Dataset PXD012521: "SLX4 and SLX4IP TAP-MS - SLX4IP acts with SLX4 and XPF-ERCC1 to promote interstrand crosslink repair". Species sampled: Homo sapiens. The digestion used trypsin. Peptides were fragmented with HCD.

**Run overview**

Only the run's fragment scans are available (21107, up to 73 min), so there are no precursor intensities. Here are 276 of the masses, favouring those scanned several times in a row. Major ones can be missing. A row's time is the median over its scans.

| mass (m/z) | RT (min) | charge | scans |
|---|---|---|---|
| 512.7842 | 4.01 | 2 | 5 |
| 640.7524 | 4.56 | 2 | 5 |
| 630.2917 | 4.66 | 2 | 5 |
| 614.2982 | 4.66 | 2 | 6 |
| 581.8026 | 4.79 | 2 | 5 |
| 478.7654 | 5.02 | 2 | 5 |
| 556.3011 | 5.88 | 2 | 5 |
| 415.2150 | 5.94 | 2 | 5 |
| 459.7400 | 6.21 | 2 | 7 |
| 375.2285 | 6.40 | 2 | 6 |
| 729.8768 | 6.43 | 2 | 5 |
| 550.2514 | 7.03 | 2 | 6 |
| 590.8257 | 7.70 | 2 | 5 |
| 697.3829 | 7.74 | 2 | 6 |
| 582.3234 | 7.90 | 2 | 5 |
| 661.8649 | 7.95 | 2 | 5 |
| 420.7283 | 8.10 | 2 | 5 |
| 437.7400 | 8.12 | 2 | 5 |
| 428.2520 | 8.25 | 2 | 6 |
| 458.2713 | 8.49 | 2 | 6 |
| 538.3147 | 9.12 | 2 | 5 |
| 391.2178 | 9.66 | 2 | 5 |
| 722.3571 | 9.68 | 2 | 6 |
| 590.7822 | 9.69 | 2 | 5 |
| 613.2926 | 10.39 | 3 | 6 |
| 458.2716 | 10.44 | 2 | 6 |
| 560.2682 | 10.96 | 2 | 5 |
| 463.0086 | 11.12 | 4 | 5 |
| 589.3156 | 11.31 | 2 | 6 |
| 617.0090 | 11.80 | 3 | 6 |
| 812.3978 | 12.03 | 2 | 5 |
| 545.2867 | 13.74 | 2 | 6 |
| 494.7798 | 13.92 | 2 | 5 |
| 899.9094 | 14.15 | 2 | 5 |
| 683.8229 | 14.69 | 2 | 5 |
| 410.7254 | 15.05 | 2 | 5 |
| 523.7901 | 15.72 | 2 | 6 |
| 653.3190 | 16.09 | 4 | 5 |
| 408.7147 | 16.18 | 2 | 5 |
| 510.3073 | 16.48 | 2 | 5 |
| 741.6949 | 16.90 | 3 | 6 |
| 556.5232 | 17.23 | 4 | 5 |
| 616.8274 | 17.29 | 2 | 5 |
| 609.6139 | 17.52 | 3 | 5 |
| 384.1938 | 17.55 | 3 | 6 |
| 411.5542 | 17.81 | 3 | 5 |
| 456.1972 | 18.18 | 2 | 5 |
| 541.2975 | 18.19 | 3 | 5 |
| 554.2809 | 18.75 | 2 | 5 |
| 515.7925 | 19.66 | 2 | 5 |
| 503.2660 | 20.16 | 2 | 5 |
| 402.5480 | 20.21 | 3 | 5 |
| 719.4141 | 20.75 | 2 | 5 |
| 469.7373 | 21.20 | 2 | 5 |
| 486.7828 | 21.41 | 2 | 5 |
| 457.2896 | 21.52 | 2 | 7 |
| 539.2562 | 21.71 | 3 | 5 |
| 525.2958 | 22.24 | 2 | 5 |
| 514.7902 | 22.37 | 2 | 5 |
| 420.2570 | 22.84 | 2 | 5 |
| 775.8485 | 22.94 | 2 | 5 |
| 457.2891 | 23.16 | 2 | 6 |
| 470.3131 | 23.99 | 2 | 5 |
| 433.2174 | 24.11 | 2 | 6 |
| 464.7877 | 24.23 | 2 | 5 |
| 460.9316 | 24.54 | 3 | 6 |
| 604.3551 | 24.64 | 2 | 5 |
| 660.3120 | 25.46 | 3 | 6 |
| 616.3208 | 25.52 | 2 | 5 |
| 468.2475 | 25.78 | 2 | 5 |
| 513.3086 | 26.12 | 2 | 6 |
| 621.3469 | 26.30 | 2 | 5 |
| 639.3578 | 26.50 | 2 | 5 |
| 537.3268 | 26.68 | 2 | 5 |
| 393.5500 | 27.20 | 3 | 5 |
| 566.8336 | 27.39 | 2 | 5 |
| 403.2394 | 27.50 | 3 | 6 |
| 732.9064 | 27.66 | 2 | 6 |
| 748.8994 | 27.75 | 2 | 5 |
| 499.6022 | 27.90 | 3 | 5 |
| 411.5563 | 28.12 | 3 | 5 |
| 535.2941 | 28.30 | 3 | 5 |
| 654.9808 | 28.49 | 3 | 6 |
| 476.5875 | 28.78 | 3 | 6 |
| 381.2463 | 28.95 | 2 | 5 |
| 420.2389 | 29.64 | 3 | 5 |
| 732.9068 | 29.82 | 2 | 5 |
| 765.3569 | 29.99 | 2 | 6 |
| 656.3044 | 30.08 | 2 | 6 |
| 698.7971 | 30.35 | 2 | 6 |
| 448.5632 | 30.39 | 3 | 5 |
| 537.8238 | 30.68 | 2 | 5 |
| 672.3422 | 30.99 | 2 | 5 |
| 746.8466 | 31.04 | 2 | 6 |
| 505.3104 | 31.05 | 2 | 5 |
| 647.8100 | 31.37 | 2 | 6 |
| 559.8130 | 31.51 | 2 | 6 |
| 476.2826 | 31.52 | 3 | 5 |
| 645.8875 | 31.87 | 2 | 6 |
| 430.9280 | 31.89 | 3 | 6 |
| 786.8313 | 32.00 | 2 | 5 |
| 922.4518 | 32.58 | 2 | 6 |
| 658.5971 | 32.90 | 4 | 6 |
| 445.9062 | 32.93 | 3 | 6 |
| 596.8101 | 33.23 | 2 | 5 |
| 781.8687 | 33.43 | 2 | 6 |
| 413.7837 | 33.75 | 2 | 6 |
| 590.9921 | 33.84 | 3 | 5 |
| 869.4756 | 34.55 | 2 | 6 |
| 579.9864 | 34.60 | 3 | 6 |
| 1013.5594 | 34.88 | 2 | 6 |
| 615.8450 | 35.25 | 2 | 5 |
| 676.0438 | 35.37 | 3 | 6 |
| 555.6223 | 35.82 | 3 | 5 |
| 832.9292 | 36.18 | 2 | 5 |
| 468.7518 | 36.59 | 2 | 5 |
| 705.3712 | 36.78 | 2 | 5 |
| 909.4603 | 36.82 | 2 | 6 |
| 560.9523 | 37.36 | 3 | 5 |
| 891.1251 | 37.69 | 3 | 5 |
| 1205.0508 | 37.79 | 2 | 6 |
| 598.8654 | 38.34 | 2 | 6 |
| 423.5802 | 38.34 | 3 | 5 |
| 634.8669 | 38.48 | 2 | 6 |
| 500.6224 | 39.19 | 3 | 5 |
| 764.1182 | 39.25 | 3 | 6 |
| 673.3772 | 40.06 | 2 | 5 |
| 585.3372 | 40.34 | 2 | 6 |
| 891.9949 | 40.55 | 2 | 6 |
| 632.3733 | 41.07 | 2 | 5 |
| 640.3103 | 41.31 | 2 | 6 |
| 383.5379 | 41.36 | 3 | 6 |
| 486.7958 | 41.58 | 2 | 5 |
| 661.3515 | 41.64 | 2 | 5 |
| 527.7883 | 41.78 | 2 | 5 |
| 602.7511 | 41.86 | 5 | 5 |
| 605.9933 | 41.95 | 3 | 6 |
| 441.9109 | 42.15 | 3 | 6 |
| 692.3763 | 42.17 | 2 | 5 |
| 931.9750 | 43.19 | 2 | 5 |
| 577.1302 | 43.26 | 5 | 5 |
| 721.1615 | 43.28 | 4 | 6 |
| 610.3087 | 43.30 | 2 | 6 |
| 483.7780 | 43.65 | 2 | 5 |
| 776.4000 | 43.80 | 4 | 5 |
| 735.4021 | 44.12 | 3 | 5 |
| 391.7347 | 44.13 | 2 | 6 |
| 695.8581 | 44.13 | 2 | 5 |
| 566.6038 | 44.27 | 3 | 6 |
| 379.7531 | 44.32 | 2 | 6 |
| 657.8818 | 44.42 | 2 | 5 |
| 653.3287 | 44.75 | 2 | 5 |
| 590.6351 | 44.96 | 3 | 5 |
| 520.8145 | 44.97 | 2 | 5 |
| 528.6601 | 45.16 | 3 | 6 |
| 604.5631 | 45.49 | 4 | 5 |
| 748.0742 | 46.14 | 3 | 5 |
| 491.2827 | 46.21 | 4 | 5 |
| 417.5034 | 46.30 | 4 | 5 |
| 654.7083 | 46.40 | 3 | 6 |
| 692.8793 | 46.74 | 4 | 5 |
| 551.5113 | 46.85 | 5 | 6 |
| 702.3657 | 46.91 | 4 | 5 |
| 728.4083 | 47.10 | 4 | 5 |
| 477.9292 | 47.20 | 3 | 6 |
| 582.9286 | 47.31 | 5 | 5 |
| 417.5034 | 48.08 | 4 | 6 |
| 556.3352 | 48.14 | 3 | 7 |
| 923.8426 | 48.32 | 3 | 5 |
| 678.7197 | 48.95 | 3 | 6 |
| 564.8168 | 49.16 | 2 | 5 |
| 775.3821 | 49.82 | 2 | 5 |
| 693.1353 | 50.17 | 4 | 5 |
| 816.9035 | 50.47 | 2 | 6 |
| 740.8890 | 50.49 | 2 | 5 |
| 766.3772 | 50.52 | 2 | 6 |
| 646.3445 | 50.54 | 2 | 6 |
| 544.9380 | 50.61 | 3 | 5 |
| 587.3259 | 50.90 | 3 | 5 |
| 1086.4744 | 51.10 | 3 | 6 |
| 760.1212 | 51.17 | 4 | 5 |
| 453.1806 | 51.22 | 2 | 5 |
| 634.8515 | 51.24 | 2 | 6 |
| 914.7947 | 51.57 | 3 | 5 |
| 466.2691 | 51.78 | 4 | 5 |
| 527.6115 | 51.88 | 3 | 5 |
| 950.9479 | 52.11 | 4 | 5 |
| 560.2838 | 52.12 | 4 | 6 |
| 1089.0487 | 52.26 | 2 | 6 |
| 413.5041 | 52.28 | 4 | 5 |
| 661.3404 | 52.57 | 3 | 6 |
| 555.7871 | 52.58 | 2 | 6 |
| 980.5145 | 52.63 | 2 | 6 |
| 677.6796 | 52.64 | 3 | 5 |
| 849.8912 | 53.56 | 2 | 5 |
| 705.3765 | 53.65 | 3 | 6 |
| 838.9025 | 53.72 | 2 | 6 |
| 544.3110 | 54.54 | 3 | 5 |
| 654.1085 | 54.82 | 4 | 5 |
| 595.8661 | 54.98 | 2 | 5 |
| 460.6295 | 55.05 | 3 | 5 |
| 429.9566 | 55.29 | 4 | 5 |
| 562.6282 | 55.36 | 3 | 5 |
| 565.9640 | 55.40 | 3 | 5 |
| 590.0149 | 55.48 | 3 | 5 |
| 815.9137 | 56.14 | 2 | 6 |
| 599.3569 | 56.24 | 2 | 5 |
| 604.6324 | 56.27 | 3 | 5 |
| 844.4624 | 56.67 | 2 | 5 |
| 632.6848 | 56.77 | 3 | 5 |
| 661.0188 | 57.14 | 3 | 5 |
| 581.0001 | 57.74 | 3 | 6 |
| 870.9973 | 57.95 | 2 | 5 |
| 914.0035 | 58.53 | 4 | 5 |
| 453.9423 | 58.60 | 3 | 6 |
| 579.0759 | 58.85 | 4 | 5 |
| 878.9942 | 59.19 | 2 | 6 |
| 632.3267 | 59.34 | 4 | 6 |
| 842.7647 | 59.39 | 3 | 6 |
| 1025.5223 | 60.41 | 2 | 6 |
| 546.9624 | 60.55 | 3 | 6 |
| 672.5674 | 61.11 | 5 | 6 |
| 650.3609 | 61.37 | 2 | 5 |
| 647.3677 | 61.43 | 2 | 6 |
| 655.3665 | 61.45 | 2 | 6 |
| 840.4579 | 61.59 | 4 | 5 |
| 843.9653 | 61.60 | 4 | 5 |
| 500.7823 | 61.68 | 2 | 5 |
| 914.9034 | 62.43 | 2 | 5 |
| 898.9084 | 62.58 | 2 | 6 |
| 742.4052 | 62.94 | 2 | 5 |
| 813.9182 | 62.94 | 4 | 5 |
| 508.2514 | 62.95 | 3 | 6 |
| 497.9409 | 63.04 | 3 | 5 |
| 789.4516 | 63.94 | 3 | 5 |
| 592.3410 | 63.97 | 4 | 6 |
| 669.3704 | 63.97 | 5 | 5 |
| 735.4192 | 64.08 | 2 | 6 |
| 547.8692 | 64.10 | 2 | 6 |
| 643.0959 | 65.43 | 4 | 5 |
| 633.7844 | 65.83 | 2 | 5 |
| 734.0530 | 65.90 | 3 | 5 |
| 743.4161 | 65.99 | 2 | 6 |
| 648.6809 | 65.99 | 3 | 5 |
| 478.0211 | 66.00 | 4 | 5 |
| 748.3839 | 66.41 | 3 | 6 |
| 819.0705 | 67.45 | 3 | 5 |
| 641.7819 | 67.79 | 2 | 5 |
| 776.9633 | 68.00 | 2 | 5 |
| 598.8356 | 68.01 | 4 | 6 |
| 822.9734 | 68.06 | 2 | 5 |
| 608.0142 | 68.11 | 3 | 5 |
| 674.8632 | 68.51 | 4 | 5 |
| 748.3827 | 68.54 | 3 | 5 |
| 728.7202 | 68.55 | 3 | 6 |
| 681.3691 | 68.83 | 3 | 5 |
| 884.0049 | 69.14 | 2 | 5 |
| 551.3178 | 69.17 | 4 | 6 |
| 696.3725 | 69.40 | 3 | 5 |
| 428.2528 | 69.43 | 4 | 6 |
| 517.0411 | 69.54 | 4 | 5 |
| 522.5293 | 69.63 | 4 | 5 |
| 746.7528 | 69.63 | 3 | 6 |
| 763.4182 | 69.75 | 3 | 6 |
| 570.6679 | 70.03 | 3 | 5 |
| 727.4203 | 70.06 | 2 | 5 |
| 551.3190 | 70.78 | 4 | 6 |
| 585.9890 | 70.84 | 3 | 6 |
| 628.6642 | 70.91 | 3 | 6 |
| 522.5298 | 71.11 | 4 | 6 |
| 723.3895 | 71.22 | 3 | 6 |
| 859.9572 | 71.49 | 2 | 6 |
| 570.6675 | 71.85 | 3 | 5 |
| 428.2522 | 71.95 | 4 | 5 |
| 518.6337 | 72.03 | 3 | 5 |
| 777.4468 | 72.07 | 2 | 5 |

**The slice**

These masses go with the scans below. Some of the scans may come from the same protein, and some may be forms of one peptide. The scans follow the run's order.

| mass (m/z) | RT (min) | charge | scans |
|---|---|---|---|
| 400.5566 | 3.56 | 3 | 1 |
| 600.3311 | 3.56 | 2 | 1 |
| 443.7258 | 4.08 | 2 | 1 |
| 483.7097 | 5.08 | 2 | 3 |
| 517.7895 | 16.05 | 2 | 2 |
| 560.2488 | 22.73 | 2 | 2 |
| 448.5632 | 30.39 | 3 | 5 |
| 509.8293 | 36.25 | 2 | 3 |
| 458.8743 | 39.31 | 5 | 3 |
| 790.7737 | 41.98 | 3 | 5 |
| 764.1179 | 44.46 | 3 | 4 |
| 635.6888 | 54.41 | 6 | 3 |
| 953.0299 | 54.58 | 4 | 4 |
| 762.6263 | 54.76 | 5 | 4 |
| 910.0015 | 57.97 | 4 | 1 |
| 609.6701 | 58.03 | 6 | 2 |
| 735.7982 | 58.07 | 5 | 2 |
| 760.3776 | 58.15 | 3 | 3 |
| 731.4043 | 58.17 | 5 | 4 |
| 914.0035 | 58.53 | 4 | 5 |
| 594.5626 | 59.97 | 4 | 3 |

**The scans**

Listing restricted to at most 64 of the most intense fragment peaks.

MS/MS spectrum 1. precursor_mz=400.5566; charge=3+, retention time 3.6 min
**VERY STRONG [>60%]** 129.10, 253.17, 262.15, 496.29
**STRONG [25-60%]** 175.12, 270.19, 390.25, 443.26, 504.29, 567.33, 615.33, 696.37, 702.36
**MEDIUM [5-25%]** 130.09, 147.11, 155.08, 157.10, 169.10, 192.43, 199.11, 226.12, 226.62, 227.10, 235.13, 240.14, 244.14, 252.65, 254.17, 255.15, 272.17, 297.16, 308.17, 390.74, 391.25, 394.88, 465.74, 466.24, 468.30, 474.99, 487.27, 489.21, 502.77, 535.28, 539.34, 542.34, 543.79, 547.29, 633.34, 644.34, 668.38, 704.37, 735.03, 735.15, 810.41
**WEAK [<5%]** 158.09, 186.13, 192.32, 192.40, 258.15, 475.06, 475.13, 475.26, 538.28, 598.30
Fragment assignments: 175.12: y(1) +R | 262.15: y(2) +S | 390.25: y(3) +K | 504.29: y(4) +N | 252.65: y(4)(2+) | 633.34: y(5) +E | 704.37: y(6) +A | 465.74: y(8)(2+) +PE | 543.79: y(9)(2+) +R | 270.19: b(2) +IR | 496.29: b(4) +PE | 567.33: b(5) +A | 696.37: b(6) +E | 810.41: b(7) +N | 158.09: y(1)-NH3 | 487.27: y(4)-NH3 | 244.14: y(4)-NH3(2+) | 615.33: y(5)-H2O | 308.17: y(5)-H2O(2+) | 535.28: y(9)-NH3(2+) | 253.17: b(2)-NH3 | 240.14: b(4)-NH3(2+) | 468.30: a(4) | 539.34: a(5) | 668.38: a(6) | 394.88: prec-NH3(3+) | 199.11: PE-CO internal | 227.10: PE internal | 466.24: y(8)(2+) iso1
Interpretation: IRPEAENKSR, probability 99%

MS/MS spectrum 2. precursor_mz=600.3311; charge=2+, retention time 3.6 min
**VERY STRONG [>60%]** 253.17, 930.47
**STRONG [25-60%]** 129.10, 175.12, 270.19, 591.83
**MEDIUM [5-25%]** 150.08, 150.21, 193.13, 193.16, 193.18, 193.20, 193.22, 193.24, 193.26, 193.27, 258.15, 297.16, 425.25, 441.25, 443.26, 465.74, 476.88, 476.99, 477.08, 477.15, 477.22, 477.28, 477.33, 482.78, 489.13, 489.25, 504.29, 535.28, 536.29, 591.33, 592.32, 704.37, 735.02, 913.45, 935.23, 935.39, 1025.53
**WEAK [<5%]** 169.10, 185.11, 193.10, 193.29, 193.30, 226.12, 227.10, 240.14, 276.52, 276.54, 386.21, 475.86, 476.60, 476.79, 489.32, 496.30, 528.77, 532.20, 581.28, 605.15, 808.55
The same neutral mass as scan 1, in a different charge state and at about the same time. Shared peaks include that scan's b(2), b(4), y(1), y(4), y(6) and y(8)(2+).
Fragment assignments: 175.12: y(1) +R | 504.29: y(4) +NKS | 704.37: y(6) +AE | 930.47: y(8) +PE | 465.74: y(8)(2+) | 270.19: b(2) +IR | 496.30: b(4) +PE | 1025.53: b(9) | 913.45: y(8)-NH3 | 535.28: y(9)-NH3(2+) | 253.17: b(2)-NH3 | 591.33: prec-H2O(2+) | 591.83: prec-NH3(2+) | 227.10: PE internal
Interpretation: IRPEAENKSR, probability 80% / something else, probability 20%

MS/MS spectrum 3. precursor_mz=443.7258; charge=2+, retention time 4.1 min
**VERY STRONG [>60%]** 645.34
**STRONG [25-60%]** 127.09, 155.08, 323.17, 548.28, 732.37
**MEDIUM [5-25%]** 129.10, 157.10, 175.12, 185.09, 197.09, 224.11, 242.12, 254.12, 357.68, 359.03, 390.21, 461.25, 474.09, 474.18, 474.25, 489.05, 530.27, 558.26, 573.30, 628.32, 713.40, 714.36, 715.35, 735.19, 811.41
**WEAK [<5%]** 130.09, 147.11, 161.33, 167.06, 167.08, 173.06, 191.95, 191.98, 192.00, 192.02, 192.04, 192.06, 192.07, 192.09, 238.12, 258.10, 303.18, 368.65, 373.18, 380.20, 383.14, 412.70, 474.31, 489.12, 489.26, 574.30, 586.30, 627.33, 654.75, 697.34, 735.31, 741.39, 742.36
Fragment assignments: 175.12: y(1) +R | 303.18: y(2) +Q | 390.21: y(3) +S | 461.25: y(4) +A | 548.28: y(5) +S | 645.34: y(6) +P | 323.17: y(6)(2+) | 732.37: y(7) +S | 155.08: b(2) +GP | 242.12: b(3) +S | 373.18: y(3)-NH3 | 530.27: y(5)-H2O | 627.33: y(6)-H2O | 628.32: y(6)-NH3 | 714.36: y(7)-H2O | 357.68: y(7)-H2O(2+) | 811.41: y(8)-H2O | 224.11: b(3)-H2O | 127.09: a(2) | 157.10: PS-CO internal | 167.08: PS-H2O internal | 185.09: PS internal
Interpretation: GPSPSASQR, probability 99%

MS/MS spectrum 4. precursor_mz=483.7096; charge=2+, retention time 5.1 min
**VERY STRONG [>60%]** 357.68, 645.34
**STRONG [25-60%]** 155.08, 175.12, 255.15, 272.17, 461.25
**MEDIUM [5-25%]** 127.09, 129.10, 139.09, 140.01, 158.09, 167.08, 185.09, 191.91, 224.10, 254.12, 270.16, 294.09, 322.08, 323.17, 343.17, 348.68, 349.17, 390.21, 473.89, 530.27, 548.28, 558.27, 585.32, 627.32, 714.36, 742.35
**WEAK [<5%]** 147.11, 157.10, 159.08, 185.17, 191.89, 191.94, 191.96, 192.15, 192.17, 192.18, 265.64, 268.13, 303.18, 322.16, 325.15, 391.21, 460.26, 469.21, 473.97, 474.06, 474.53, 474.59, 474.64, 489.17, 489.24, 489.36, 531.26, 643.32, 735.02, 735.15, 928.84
Against scan 3, this peptide measures about 79.97 Da heavier. The peaks in common include scan 3's b(2), y(1), y(2), y(3), y(4), y(5), y(6) and y(6)(2+). Shifted by that mass: scan 3's b(3) to 322.08.
Fragment assignments: 175.12: y(1) +R | 303.18: y(2) +Q | 390.21: y(3) +S | 461.25: y(4) +A | 548.28: y(5) +S | 645.34: y(6) +P | 323.17: y(6)(2+) | 155.08: b(2) +GP | 322.08: b(3) +S(ph) | 158.09: y(1)-NH3 | 530.27: y(5)-H2O | 265.64: y(5)-H2O(2+) | 627.32: y(6)-H2O | 714.36: y(7)-H3PO4 | 357.68: y(7)-H3PO4(2+) | 224.10: b(3)-H3PO4 | 127.09: a(2) | 294.09: a(3) | 157.10: PS-CO internal | 159.08: SA internal | 167.08: PS-H2O internal | 185.09: PS internal
Interpretation: GPS(ph)PSASQR, probability 99%

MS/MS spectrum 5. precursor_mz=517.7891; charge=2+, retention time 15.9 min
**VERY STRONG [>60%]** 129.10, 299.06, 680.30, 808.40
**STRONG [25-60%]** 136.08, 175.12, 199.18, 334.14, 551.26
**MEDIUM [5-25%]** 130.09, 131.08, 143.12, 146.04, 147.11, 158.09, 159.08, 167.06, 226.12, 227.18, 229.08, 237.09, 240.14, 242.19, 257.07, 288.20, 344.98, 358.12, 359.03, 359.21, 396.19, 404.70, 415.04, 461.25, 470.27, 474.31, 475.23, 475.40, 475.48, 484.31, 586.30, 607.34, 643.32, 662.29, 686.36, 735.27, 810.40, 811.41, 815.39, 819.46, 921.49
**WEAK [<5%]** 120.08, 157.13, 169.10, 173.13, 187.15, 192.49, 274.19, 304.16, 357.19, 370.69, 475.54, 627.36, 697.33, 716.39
Fragment assignments: 175.12: y(1) +R | 304.16: y(2) +E | 551.26: y(4) +GW(kyn) | 680.30: y(5) +E | 808.40: y(6) +K | 404.70: y(6)(2+) | 921.49: y(7) +L | 461.25: y(7)(2+) | 227.18: b(2) +IL | 484.31: b(4) +KE | 158.09: y(1)-NH3 | 662.29: y(5)-H2O | 396.19: y(6)-NH3(2+) | 199.18: a(2)
Interpretation: ILKEGW(kyn)ER, probability 85% / something else, probability 15%

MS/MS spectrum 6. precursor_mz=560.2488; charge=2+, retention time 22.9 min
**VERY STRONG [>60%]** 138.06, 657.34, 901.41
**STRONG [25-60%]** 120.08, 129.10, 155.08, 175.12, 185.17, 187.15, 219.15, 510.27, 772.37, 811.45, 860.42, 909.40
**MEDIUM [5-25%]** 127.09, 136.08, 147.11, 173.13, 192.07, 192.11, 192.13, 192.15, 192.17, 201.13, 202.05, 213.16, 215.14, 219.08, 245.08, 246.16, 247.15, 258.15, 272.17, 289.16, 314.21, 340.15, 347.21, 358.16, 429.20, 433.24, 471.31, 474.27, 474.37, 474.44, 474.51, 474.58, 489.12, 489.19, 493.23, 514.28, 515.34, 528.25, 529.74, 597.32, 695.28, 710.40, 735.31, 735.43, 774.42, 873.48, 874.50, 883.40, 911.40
Fragment assignments: 175.12: y(1) +R | 246.16: y(2) +A | 347.21: y(3) +T | 510.27: y(4) +Y | 657.34: y(5) +F | 772.37: y(6) +D | 901.41: y(7) +E | 219.08: b(2) +AM(ox) | 883.40: y(7)-H2O | 155.08: b(2)-CH4SO | 528.25: prec-CH4SO(2+) | 120.08: imm. F | 136.08: imm. Y
Interpretation: AM(ox)EDFYTAR, probability 99%

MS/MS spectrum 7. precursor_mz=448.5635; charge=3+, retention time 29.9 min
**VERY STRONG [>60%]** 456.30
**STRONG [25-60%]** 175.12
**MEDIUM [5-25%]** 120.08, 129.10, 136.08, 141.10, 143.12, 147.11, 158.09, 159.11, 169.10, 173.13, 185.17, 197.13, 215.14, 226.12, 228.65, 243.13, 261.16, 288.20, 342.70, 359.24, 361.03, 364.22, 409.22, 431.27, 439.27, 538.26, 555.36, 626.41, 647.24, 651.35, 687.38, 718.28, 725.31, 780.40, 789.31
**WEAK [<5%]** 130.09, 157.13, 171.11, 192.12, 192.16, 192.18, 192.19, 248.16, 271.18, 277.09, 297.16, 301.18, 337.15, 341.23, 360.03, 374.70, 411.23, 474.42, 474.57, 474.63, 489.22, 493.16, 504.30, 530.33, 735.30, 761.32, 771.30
Fragment assignments: 175.12: y(1) +R | 288.20: y(2) +L | 359.24: y(3) +A | 456.30: y(4) +P | 228.65: y(4)(2+) | 555.36: y(5) +V | 626.41: y(6) +A | 493.16: b(4) | 647.24: b(6) +PG | 718.28: b(7) +A | 789.31: b(8) +A | 158.09: y(1)-NH3 | 271.18: y(2)-NH3 | 341.23: y(3)-H2O | 439.27: y(4)-NH3 | 725.31: b(8)-CH4SO | 771.30: b(8)-H2O | 761.32: a(8) | 141.10: PA-CO internal | 143.12: AV-CO internal | 169.10: PA internal | 171.11: AV internal | 197.13: VP internal | 226.12: PGA internal | 277.09: EM(ox) internal | 297.16: PGAA internal
Interpretation: SEM(ox)EPGAAVPALR, probability 99%

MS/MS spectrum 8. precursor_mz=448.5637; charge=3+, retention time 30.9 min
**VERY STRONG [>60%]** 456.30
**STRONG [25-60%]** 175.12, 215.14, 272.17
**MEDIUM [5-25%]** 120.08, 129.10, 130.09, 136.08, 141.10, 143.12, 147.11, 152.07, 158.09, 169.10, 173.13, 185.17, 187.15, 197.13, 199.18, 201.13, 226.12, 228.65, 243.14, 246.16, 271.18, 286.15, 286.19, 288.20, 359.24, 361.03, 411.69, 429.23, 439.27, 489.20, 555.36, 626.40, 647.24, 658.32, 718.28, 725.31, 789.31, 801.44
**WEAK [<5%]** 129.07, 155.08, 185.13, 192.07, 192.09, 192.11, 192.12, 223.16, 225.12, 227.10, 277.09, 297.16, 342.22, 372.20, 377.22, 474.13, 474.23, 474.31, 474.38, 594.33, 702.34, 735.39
The same precursor as scan 7. Recurring here: scan 7's b(8), y(1), y(2), y(3), y(4), y(4)(2+), y(5) and y(6).
Fragment assignments: 175.12: y(1) +R | 288.20: y(2) +L | 359.24: y(3) +A | 456.30: y(4) +P | 228.65: y(4)(2+) | 555.36: y(5) +V | 626.40: y(6) +A | 647.24: b(6) | 718.28: b(7) +A | 789.31: b(8) +A | 158.09: y(1)-NH3 | 271.18: y(2)-NH3 | 342.22: y(3)-NH3 | 439.27: y(4)-NH3 | 725.31: b(8)-CH4SO | 226.12: PGA internal | 297.16: PGAA internal
Interpretation: SEM(ox)EPGAAVPALR, probability 98%

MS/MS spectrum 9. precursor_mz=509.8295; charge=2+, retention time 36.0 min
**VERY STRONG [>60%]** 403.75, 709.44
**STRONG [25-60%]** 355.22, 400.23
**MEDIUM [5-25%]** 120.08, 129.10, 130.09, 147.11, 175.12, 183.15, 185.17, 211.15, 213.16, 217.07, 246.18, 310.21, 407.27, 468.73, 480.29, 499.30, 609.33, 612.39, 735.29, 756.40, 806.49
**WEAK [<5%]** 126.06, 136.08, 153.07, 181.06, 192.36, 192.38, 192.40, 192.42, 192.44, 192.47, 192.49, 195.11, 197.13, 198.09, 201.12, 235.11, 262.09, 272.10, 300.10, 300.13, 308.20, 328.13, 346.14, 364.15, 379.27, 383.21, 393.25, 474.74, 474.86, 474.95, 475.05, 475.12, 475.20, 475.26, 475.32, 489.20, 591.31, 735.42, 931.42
Fragment assignments: 175.12: y(1) +R | 400.23: y(3) +PQ | 499.30: y(4) +V | 612.39: y(5) +L | 709.44: y(6) +P | 355.22: y(6)(2+) | 806.49: y(7) +P | 403.75: y(7)(2+) | 213.16: b(2) +LV | 310.21: b(3) +P | 407.27: b(4) +P | 383.21: y(3)-NH3 | 185.17: a(2) | 379.27: a(4) | 183.15: PL-CO internal | 195.11: PP internal | 197.13: VP internal | 211.15: PL internal | 308.20: PPL internal
Interpretation: LVPPLVPQR, probability 99%

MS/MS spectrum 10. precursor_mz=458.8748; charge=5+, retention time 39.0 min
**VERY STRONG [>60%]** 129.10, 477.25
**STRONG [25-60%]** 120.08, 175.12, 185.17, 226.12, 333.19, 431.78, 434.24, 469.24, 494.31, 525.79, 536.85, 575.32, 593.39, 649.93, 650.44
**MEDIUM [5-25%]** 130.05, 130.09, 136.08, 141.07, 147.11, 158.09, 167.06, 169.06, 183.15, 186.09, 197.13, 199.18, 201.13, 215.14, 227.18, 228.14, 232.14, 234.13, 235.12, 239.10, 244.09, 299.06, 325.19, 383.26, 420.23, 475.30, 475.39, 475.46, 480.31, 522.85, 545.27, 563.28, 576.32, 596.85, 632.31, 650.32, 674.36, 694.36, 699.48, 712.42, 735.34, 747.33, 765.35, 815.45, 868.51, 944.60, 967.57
Fragment assignments: 175.12: y(1) +R | 232.14: y(2) +G | 333.19: y(3) +T | 434.24: y(4) +T | 563.28: y(5) +E | 650.32: y(6) +S | 765.35: y(7) +D | 129.10: b(2)(2+) +KK | 383.26: b(7)(2+) | 431.78: b(8)(2+) +P | 480.31: b(9)(2+) +P | 536.85: b(10)(2+) +L | 593.39: b(11)(2+) +L | 649.93: b(12)(2+) +L | 699.48: b(13)(2+) +V | 158.09: y(1)-NH3 | 545.27: y(5)-H2O | 632.31: y(6)-H2O | 747.33: y(7)-H2O | 575.32: PPVSPP internal | 650.44: b(12)(2+) iso1
Interpretation: KKKPPVSPPLLLVQDSETTGR, probability 99%

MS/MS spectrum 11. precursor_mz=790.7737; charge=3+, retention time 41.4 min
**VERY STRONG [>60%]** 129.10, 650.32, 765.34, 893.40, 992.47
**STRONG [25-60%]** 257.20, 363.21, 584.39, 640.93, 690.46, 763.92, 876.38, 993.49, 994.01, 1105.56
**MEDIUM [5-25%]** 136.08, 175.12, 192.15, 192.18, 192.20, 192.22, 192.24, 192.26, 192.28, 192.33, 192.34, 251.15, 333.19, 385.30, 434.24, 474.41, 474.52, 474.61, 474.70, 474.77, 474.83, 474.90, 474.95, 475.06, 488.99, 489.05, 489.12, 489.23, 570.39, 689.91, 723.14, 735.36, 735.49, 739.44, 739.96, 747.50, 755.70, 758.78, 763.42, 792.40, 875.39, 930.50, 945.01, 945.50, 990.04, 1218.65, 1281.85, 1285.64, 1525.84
Compared with scan 10, the neutral mass is about 79.96 Da heavier. Shared peaks include scan 10's b(2)(2+), y(1), y(3), y(4), y(6) and y(7). Moved by the same mass, divided by the ion's charge: that scan's b(12)(2+) to 689.91, b(13)(2+) to 739.44.
Fragment assignments: 175.12: y(1) +R | 333.19: y(3) +TG | 434.24: y(4) +T | 650.32: y(6) +SE | 765.34: y(7) +D | 893.40: y(8) +Q | 992.47: y(9) +V | 1105.56: y(10) +L | 1218.65: y(11) +L | 1525.84: y(14) +PPL | 763.42: y(14)(2+) | 257.20: b(2) +KK | 129.10: b(2)(2+) | 385.30: b(3) +K | 689.91: b(12)(2+) | 739.44: b(13)(2+) +V | 875.39: y(8)-H2O | 876.38: y(8)-NH3 | 747.50: b(7)-H3PO4 | 584.39: b(11)-H3PO4(2+) | 640.93: b(12)-H3PO4(2+) | 690.46: b(13)-H3PO4(2+) | 763.92: y(14)(2+) iso1
Interpretation: KKKPPVS(ph)PPLLLVQDSETTGR, probability 95%

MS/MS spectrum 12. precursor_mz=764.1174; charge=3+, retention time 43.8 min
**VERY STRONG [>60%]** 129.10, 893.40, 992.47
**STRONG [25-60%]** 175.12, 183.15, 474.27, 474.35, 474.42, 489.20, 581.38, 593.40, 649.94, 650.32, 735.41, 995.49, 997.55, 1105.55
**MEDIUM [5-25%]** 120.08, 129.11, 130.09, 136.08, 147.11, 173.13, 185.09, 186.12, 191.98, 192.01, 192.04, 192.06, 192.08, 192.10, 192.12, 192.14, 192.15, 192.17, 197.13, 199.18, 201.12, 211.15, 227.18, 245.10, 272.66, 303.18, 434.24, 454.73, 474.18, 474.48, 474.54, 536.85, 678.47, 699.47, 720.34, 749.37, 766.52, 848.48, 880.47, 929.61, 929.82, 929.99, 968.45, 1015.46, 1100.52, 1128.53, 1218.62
The same neutral mass as scan 10, in a different charge state, but 5 min later. Shared peaks include scan 10's b(2)(2+), b(10)(2+), b(11)(2+), b(12)(2+), b(13)(2+), y(1), y(4) and y(6).
Fragment assignments: 175.12: y(1) +R | 434.24: y(4) +TTG | 650.32: y(6) +SE | 893.40: y(8) +QD | 992.47: y(9) +V | 1105.55: y(10) +L | 129.10: b(2)(2+) +KK | 678.47: b(6) | 536.85: b(10)(2+) | 593.40: b(11)(2+) +L | 649.94: b(12)(2+) +L | 699.47: b(13)(2+) +V
Interpretation: KKKPPVSPPLLLVQDSETTGR, probability 90%

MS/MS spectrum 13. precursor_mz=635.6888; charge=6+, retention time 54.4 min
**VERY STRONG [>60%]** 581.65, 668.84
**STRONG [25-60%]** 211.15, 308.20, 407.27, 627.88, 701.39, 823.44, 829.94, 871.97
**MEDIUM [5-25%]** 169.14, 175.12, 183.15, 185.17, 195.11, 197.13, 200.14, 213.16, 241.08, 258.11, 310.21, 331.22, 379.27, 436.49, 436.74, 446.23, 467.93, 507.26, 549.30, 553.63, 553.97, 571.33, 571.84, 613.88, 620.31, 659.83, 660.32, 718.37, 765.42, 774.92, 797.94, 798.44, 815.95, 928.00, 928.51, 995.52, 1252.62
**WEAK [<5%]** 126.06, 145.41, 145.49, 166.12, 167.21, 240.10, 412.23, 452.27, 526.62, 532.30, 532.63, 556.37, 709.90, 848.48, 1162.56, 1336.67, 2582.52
Relative to scan 9, this peptide measures about 2790.44 Da heavier. Shared peaks include scan 9's b(2), b(3), b(4) and y(1).
Fragment assignments: 175.12: y(1) +R | 331.22: y(2) +R | 166.12: y(2)(2+) | 507.26: y(8)(2+) | 620.31: y(10)(2+) +PE | 1336.67: y(11) +P | 668.84: y(11)(2+) | 446.23: y(11)(3+) | 718.37: y(12)(2+) +V | 774.92: y(13)(2+) +L | 823.44: y(14)(2+) +P | 549.30: y(14)(3+) | 871.97: y(15)(2+) +P | 581.65: y(15)(3+) | 213.16: b(2) +LV | 310.21: b(3) +P | 407.27: b(4) +P | 995.52: y(8)-H2O | 659.83: y(11)-H2O(2+) | 660.32: y(11)-NH3(2+) | 185.17: a(2) | 379.27: a(4) | 169.14: VP-CO internal | 183.15: PL-CO internal | 195.11: PP internal | 197.13: VP internal | 211.15: PL internal | 240.10: QE-H2O internal | 258.11: QE internal | 308.20: PPL internal
Interpretation: LVPPLVPQRPAQGLM(ox)QEPVPPLVPPEHSELSERR, probability 90%

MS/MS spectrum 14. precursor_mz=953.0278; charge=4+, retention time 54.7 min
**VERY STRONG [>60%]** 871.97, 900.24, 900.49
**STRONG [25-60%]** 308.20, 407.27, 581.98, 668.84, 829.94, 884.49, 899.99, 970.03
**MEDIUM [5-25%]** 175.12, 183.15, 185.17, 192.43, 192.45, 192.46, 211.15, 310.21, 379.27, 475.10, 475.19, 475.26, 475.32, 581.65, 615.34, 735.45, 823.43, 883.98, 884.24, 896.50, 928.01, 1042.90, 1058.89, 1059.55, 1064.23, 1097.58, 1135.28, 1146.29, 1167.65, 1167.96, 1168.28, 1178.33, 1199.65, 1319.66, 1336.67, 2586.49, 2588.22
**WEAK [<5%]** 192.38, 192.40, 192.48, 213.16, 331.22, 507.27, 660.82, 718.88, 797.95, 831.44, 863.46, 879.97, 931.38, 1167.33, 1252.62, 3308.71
The same neutral mass as scan 13, at another charge and at about the same time. Recurring here: that scan's b(4), y(1), y(2), y(8)(2+), y(11), y(11)(2+), y(15)(2+) and y(15)(3+).
Fragment assignments: 175.12: y(1) +R | 331.22: y(2) +R | 507.27: y(8)(2+) | 1336.67: y(11) +PPE | 668.84: y(11)(2+) | 871.97: y(15)(2+) | 581.65: y(15)(3+) | 970.03: y(17)(2+) +PV | 1064.23: y(28)(3+) | 1199.65: y(32)(3+) | 899.99: y(32)(4+) | 213.16: b(2) +LV | 310.21: b(3) +P | 407.27: b(4) +P | 863.46: y(15)-NH3(2+) | 185.17: a(2) | 379.27: a(4) | 308.20: PPL internal | 581.98: y(15)(3+) iso1 | 900.24: y(32)(4+) iso1 | 900.49: y(32)(4+) iso2
Interpretation: LVPPLVPQRPAQGLM(ox)QEPVPPLVPPEHSELSERR, probability 90%

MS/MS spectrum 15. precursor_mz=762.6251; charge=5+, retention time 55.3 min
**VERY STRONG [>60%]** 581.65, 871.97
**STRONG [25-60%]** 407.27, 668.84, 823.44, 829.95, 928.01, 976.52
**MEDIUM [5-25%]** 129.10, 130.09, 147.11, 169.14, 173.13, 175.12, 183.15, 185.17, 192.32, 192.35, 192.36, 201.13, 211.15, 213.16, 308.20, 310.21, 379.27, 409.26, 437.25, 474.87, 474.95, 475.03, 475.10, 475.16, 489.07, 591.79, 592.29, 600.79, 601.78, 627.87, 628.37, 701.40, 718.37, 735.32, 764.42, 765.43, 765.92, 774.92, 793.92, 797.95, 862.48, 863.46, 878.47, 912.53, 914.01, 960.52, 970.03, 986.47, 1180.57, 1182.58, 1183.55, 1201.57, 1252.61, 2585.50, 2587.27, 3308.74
The same neutral mass as scan 13, at another charge. Shared peaks include that scan's b(4), y(1), y(11)(2+), y(12)(2+), y(13)(2+), y(14)(2+), y(15)(2+) and y(15)(3+).
Fragment assignments: 175.12: y(1) +R | 668.84: y(11)(2+) | 718.37: y(12)(2+) +V | 774.92: y(13)(2+) +L | 823.44: y(14)(2+) +P | 871.97: y(15)(2+) +P | 581.65: y(15)(3+) | 970.03: y(17)(2+) +PV | 213.16: b(2) +LV | 310.21: b(3) +P | 407.27: b(4) +P | 863.46: y(15)-NH3(2+) | 185.17: a(2) | 379.27: a(4) | 173.13: LS-CO internal | 183.15: PL-CO internal | 201.13: LS internal | 211.15: PL internal | 308.20: PPL internal
Interpretation: LVPPLVPQRPAQGLM(ox)QEPVPPLVPPEHSELSERR, probability 90%

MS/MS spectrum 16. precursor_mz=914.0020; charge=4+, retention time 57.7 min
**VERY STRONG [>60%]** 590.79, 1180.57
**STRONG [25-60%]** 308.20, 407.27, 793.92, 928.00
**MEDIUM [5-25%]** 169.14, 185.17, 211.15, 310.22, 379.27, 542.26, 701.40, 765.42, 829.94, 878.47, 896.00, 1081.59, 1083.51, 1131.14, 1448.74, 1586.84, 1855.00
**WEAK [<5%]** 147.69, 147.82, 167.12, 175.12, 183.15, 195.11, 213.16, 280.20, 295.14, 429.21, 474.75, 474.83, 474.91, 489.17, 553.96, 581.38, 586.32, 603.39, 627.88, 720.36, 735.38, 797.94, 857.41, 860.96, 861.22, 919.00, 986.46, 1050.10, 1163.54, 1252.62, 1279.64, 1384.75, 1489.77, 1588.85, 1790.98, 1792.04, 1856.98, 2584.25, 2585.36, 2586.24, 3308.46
Against scan 14, this peptide measures about 156.10 Da lighter. Recurring here: scan 14's b(2), b(3), b(4) and y(1). Moved by the same mass, divided by the ion's charge: scan 14's y(8)(2+) to 429.21 (y(7)(2+) here), y(11) to 1180.57 (y(10) here), y(11)(2+) to 590.79 (y(10)(2+) here), y(15)(2+) to 793.92 (y(14)(2+) here), y(32)(4+) to 860.96 (y(31)(4+) here).
Fragment assignments: 175.12: y(1) +R | 720.36: y(6) | 857.41: y(7) +H | 429.21: y(7)(2+) | 986.46: y(8) +E | 1083.51: y(9) +P | 542.26: y(9)(2+) | 1180.57: y(10) +P | 590.79: y(10)(2+) | 1279.64: y(11) +V | 1489.77: y(13) +PL | 1586.84: y(14) +P | 793.92: y(14)(2+) | 860.96: y(31)(4+) | 213.16: b(2) +LV | 310.22: b(3) +P | 407.27: b(4) +P | 1131.14: b(21)(2+) | 1163.54: y(10)-NH3 | 185.17: a(2) | 379.27: a(4) | 167.12: PP-CO internal | 183.15: PL-CO internal | 195.11: PP internal | 211.15: PL internal | 308.20: PPL internal | 603.39: PVPPLV internal | 861.22: y(31)(4+) iso1
Interpretation: LVPPLVPQRPAQGLM(ox)QEPVPPLVPPEHSELSER, probability 90%

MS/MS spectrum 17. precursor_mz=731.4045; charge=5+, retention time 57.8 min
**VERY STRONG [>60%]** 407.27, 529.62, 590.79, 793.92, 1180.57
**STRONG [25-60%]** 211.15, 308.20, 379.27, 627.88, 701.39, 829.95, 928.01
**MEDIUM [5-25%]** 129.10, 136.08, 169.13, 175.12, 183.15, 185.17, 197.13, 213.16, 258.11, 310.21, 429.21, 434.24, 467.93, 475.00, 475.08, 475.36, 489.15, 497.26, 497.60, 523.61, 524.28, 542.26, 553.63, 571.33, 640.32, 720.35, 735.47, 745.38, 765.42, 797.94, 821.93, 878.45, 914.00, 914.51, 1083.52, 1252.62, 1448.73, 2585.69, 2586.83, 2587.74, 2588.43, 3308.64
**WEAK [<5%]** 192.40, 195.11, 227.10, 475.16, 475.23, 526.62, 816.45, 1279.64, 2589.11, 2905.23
The same neutral mass as scan 16, at another charge and at about the same time. Recurring here: that scan's y(6), y(7)(2+), y(9), y(9)(2+), y(10), y(10)(2+), y(11) and y(14)(2+).
Fragment assignments: 175.12: y(1) +R | 720.35: y(6) | 429.21: y(7)(2+) +H | 1083.52: y(9) +PE | 542.26: y(9)(2+) | 1180.57: y(10) +P | 590.79: y(10)(2+) | 1279.64: y(11) +V | 640.32: y(11)(2+) | 497.26: y(13)(3+) +PL | 793.92: y(14)(2+) +P | 529.62: y(14)(3+) | 213.16: b(2) +LV | 310.21: b(3) +P | 407.27: b(4) +P | 185.17: a(2) | 379.27: a(4) | 914.00: prec(4+) | 169.13: VP-CO internal | 183.15: PL-CO internal | 195.11: PP internal | 197.13: VP internal | 211.15: PL internal | 227.10: EP internal | 258.11: QE internal | 308.20: PPL internal | 497.60: y(13)(3+) iso1
Interpretation: LVPPLVPQRPAQGLM(ox)QEPVPPLVPPEHSELSER, probability 90%

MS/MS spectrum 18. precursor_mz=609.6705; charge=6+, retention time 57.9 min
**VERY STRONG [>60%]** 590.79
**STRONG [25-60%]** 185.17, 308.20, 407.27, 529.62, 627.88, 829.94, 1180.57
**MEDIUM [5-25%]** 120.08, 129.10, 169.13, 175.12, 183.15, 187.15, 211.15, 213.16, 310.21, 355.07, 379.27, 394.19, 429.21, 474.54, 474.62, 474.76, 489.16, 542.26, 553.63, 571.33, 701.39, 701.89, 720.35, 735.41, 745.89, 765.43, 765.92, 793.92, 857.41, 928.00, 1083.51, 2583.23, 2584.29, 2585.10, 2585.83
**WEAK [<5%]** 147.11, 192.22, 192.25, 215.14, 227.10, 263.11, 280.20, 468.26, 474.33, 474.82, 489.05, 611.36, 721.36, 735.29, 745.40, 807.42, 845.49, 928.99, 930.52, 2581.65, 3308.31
The same neutral mass as scan 16, at another charge and at about the same time. Recurring here: that scan's y(6), y(7), y(7)(2+), y(9), y(9)(2+), y(10), y(10)(2+) and y(14)(2+).
Fragment assignments: 175.12: y(1) +R | 720.35: y(6) | 857.41: y(7) +H | 429.21: y(7)(2+) | 1083.51: y(9) +PE | 542.26: y(9)(2+) | 1180.57: y(10) +P | 590.79: y(10)(2+) | 394.19: y(10)(3+) | 745.40: y(13)(2+) +PLV | 793.92: y(14)(2+) +P | 529.62: y(14)(3+) | 213.16: b(2) +LV | 310.21: b(3) +P | 407.27: b(4) +P | 185.17: a(2) | 379.27: a(4) | 183.15: PL-CO internal | 211.15: PL internal | 227.10: EP internal | 308.20: PPL internal
Interpretation: LVPPLVPQRPAQGLM(ox)QEPVPPLVPPEHSELSER, probability 90%

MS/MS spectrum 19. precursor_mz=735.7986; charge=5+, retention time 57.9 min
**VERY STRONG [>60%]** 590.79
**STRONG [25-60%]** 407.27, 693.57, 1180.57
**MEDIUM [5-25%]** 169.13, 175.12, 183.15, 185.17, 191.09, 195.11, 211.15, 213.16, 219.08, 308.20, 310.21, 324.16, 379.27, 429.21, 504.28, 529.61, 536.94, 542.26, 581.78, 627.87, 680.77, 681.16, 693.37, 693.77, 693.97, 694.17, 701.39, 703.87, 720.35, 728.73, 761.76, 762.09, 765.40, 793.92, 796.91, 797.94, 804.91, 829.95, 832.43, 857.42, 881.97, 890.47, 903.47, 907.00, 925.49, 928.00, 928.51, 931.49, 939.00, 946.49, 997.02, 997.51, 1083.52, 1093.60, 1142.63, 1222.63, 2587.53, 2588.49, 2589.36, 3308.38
Fragment assignments: 175.12: y(1) +R | 504.28: y(4) +LSE | 720.35: y(6) +SE | 857.42: y(7) +H | 429.21: y(7)(2+) | 1083.52: y(9) +PE | 542.26: y(9)(2+) | 1180.57: y(10) +P | 590.79: y(10)(2+) | 793.92: y(14)(2+) | 529.61: y(14)(3+) | 693.37: y(31)(5+) | 213.16: b(2) +LV | 310.21: b(3) +P | 407.27: b(4) +P | 1093.60: b(20)(2+) | 581.78: y(10)-H2O(2+) | 185.17: a(2) | 379.27: a(4) | 183.15: PL-CO internal | 195.11: PP internal | 211.15: PL internal | 308.20: PPL internal | 324.16: PPE internal | 693.57: y(31)(5+) iso1 | 693.77: y(31)(5+) iso2 | 693.97: y(31)(5+) iso3
Interpretation: LVPPLVPQRPAQGLM(ox)QEPVPPLVPPEHSELSER, carrying a sodium ion in place of a proton (+21.982 Da) at an undetermined site, probability 25% / something else, probability 75%

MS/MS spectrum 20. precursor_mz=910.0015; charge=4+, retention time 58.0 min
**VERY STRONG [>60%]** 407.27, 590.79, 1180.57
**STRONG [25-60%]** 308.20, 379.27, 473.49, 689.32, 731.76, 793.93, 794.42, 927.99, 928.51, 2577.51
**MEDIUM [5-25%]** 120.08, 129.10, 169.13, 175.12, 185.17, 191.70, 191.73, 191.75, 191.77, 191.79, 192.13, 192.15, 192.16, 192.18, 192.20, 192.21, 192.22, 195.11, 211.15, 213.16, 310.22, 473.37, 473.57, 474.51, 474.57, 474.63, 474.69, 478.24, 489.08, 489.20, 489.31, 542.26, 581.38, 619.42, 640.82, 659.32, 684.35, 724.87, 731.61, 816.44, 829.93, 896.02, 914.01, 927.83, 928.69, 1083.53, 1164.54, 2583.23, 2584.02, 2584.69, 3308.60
Against scan 16, this peptide measures about 16.00 Da lighter. Recurring here: scan 16's b(3), b(4), y(1), y(9), y(9)(2+), y(10), y(10)(2+) and y(14)(2+).
Fragment assignments: 175.12: y(1) +R | 1083.53: y(9) | 542.26: y(9)(2+) | 1180.57: y(10) +P | 590.79: y(10)(2+) | 793.93: y(14)(2+) | 213.16: b(2) +LV | 310.22: b(3) +P | 407.27: b(4) +P | 619.42: b(6) +LV | 185.17: a(2) | 379.27: a(4) | 308.20: PPL internal
Interpretation: LVPPLVPQRPAQGLMQEPVPPLVPPEHSELSER, probability 90%

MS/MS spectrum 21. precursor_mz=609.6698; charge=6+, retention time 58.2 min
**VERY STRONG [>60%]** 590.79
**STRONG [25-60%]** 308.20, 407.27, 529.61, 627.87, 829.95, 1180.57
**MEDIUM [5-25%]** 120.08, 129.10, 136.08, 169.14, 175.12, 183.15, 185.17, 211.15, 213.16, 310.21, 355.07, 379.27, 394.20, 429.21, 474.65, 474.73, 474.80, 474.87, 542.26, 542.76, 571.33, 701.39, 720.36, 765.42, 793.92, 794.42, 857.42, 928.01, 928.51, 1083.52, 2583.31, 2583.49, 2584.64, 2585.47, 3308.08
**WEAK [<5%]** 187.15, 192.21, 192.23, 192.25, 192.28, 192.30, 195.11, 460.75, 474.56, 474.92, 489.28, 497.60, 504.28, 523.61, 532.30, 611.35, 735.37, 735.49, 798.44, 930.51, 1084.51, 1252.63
Same neutral mass as scan 16, in a different charge state and at about the same time. Shared peaks include that scan's y(6), y(7), y(7)(2+), y(9), y(9)(2+), y(10), y(10)(2+) and y(14)(2+).
Fragment assignments: 175.12: y(1) +R | 720.36: y(6) | 857.42: y(7) +H | 429.21: y(7)(2+) | 1083.52: y(9) +PE | 542.26: y(9)(2+) | 1180.57: y(10) +P | 590.79: y(10)(2+) | 394.20: y(10)(3+) | 793.92: y(14)(2+) | 529.61: y(14)(3+) | 213.16: b(2) +LV | 310.21: b(3) +P | 407.27: b(4) +P | 185.17: a(2) | 379.27: a(4) | 183.15: PL-CO internal | 195.11: PP internal | 211.15: PL internal | 308.20: PPL internal | 794.42: y(14)(2+) iso1
Interpretation: LVPPLVPQRPAQGLM(ox)QEPVPPLVPPEHSELSER, probability 90%

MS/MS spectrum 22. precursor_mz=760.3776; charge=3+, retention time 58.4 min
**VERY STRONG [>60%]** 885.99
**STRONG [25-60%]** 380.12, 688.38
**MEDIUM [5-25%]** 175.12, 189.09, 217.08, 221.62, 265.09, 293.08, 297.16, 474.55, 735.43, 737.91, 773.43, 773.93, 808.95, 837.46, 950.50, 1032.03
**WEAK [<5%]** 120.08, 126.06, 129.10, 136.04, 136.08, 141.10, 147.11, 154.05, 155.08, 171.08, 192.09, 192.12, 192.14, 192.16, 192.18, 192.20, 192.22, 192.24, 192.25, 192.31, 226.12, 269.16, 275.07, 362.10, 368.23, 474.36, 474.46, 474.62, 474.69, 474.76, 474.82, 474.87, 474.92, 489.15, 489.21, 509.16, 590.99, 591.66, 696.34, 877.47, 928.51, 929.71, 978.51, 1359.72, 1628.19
Fragment assignments: 175.12: y(1) +R | 696.34: y(6) | 688.38: y(12)(2+) | 737.91: y(13)(2+) +V | 773.43: y(14)(2+) +A | 808.95: y(15)(2+) +A | 837.46: y(16)(2+) +G | 885.99: y(17)(2+) +P | 950.50: y(18)(2+) +E | 1032.03: y(19)(2+) +M(diox) | 217.08: b(2) +SE | 380.12: b(3) +M(diox) | 509.16: b(4) +E | 877.47: y(17)-NH3(2+) | 362.10: b(3)-H2O | 189.09: a(2) | 155.08: PG internal | 226.12: PGA internal | 265.09: EM(diox)-CO internal | 275.07: EM(diox)-H2O internal | 293.08: EM(diox) internal | 297.16: PGAA internal | 120.08: imm. F | 773.93: y(14)(2+) iso1
Interpretation: SEM(diox)EPGAAVPALRLESAFSER, probability 90%

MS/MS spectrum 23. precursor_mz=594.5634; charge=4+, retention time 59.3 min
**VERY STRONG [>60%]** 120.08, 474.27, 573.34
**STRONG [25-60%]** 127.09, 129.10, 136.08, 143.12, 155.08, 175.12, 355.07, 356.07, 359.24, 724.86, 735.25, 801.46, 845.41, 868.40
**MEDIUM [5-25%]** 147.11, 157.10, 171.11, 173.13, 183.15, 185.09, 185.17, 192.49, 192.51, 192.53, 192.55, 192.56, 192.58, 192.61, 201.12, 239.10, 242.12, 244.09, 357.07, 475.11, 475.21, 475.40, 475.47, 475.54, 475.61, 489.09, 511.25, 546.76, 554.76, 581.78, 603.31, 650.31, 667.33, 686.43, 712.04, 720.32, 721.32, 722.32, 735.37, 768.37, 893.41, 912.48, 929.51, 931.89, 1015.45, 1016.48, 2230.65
Compared with scan 3, the neutral mass is about 1488.79 Da heavier. The peaks in common include scan 3's b(2), b(3) and y(1).
Fragment assignments: 175.12: y(1) +R | 359.24: y(3) +LA | 474.27: y(4) +D | 573.34: y(5) +V | 686.43: y(6) +L | 801.46: y(7) +D | 929.51: y(8) +Q | 712.04: y(19)(3+) | 155.08: b(2) +GP | 242.12: b(3) +S | 667.33: b(13)(2+) | 845.41: b(16)(2+) +LQD | 912.48: y(8)-NH3 | 127.09: a(2) | 157.10: PS-CO internal | 185.09: PS internal | 244.09: QD internal
Interpretation: GPSPSASQREHQALQDLVDLAR, probability 90%

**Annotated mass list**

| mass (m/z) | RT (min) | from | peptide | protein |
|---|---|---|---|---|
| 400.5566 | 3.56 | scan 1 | IRPEAENKSR | SLX4 |
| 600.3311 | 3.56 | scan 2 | IRPEAENKSR (uncertain) | SLX4, if the peptide is right |
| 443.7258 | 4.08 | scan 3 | GPSPSASQR | SLX4 |
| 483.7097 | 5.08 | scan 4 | GPS(ph)PSASQR | SLX4 |
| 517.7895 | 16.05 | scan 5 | ILKEGW(kyn)ER | SLX4 |
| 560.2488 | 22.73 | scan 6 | AM(ox)EDFYTAR | SLX4 |
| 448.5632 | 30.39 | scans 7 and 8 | SEM(ox)EPGAAVPALR | SLX4 |
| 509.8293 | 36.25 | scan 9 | LVPPLVPQR | SLX4 |
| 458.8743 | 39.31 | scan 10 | KKKPPVSPPLLLVQDSETTGR | SLX4 |
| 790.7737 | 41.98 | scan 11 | KKKPPVS(ph)PPLLLVQDSETTGR | SLX4 |
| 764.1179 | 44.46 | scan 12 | KKKPPVSPPLLLVQDSETTGR | SLX4 |
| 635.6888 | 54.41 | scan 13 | LVPPLVPQRPAQGLM(ox)QEPVPPLVPPEHSELSERR | SLX4 |
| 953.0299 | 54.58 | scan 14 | LVPPLVPQRPAQGLM(ox)QEPVPPLVPPEHSELSERR | SLX4 |
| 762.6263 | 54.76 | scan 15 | LVPPLVPQRPAQGLM(ox)QEPVPPLVPPEHSELSERR | SLX4 |
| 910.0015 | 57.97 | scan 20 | LVPPLVPQRPAQGLMQEPVPPLVPPEHSELSER | SLX4 |
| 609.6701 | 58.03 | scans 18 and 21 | LVPPLVPQRPAQGLM(ox)QEPVPPLVPPEHSELSER | SLX4 |
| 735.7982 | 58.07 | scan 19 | LVPPLVPQRPAQGLM(ox)QEPVPPLVPPEHSELSER + a sodium ion in place of a proton (+21.982 Da) (site open) (only a guess) | SLX4, if the peptide is right |
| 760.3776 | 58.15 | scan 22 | SEM(diox)EPGAAVPALRLESAFSER | SLX4 |
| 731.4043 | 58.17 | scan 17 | LVPPLVPQRPAQGLM(ox)QEPVPPLVPPEHSELSER | SLX4 |
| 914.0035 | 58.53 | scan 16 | LVPPLVPQRPAQGLM(ox)QEPVPPLVPPEHSELSER | SLX4 |
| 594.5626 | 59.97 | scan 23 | GPSPSASQREHQALQDLVDLAR | SLX4 |

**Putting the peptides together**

- Scans 1, 3, 4, 5, 6, 7, 8, 9, 10, 11, 12, 13, 14, 15, 16, 17, 18, 20, 21, 22 and 23: 11 peptides of Structure-specific endonuclease subunit SLX4 (SLX4, Q8IY92). These scans cover residues 430-481, 508-515, 541-583 and 599-620 of its 1834 residues. Scans 2 and 19 may belong here too.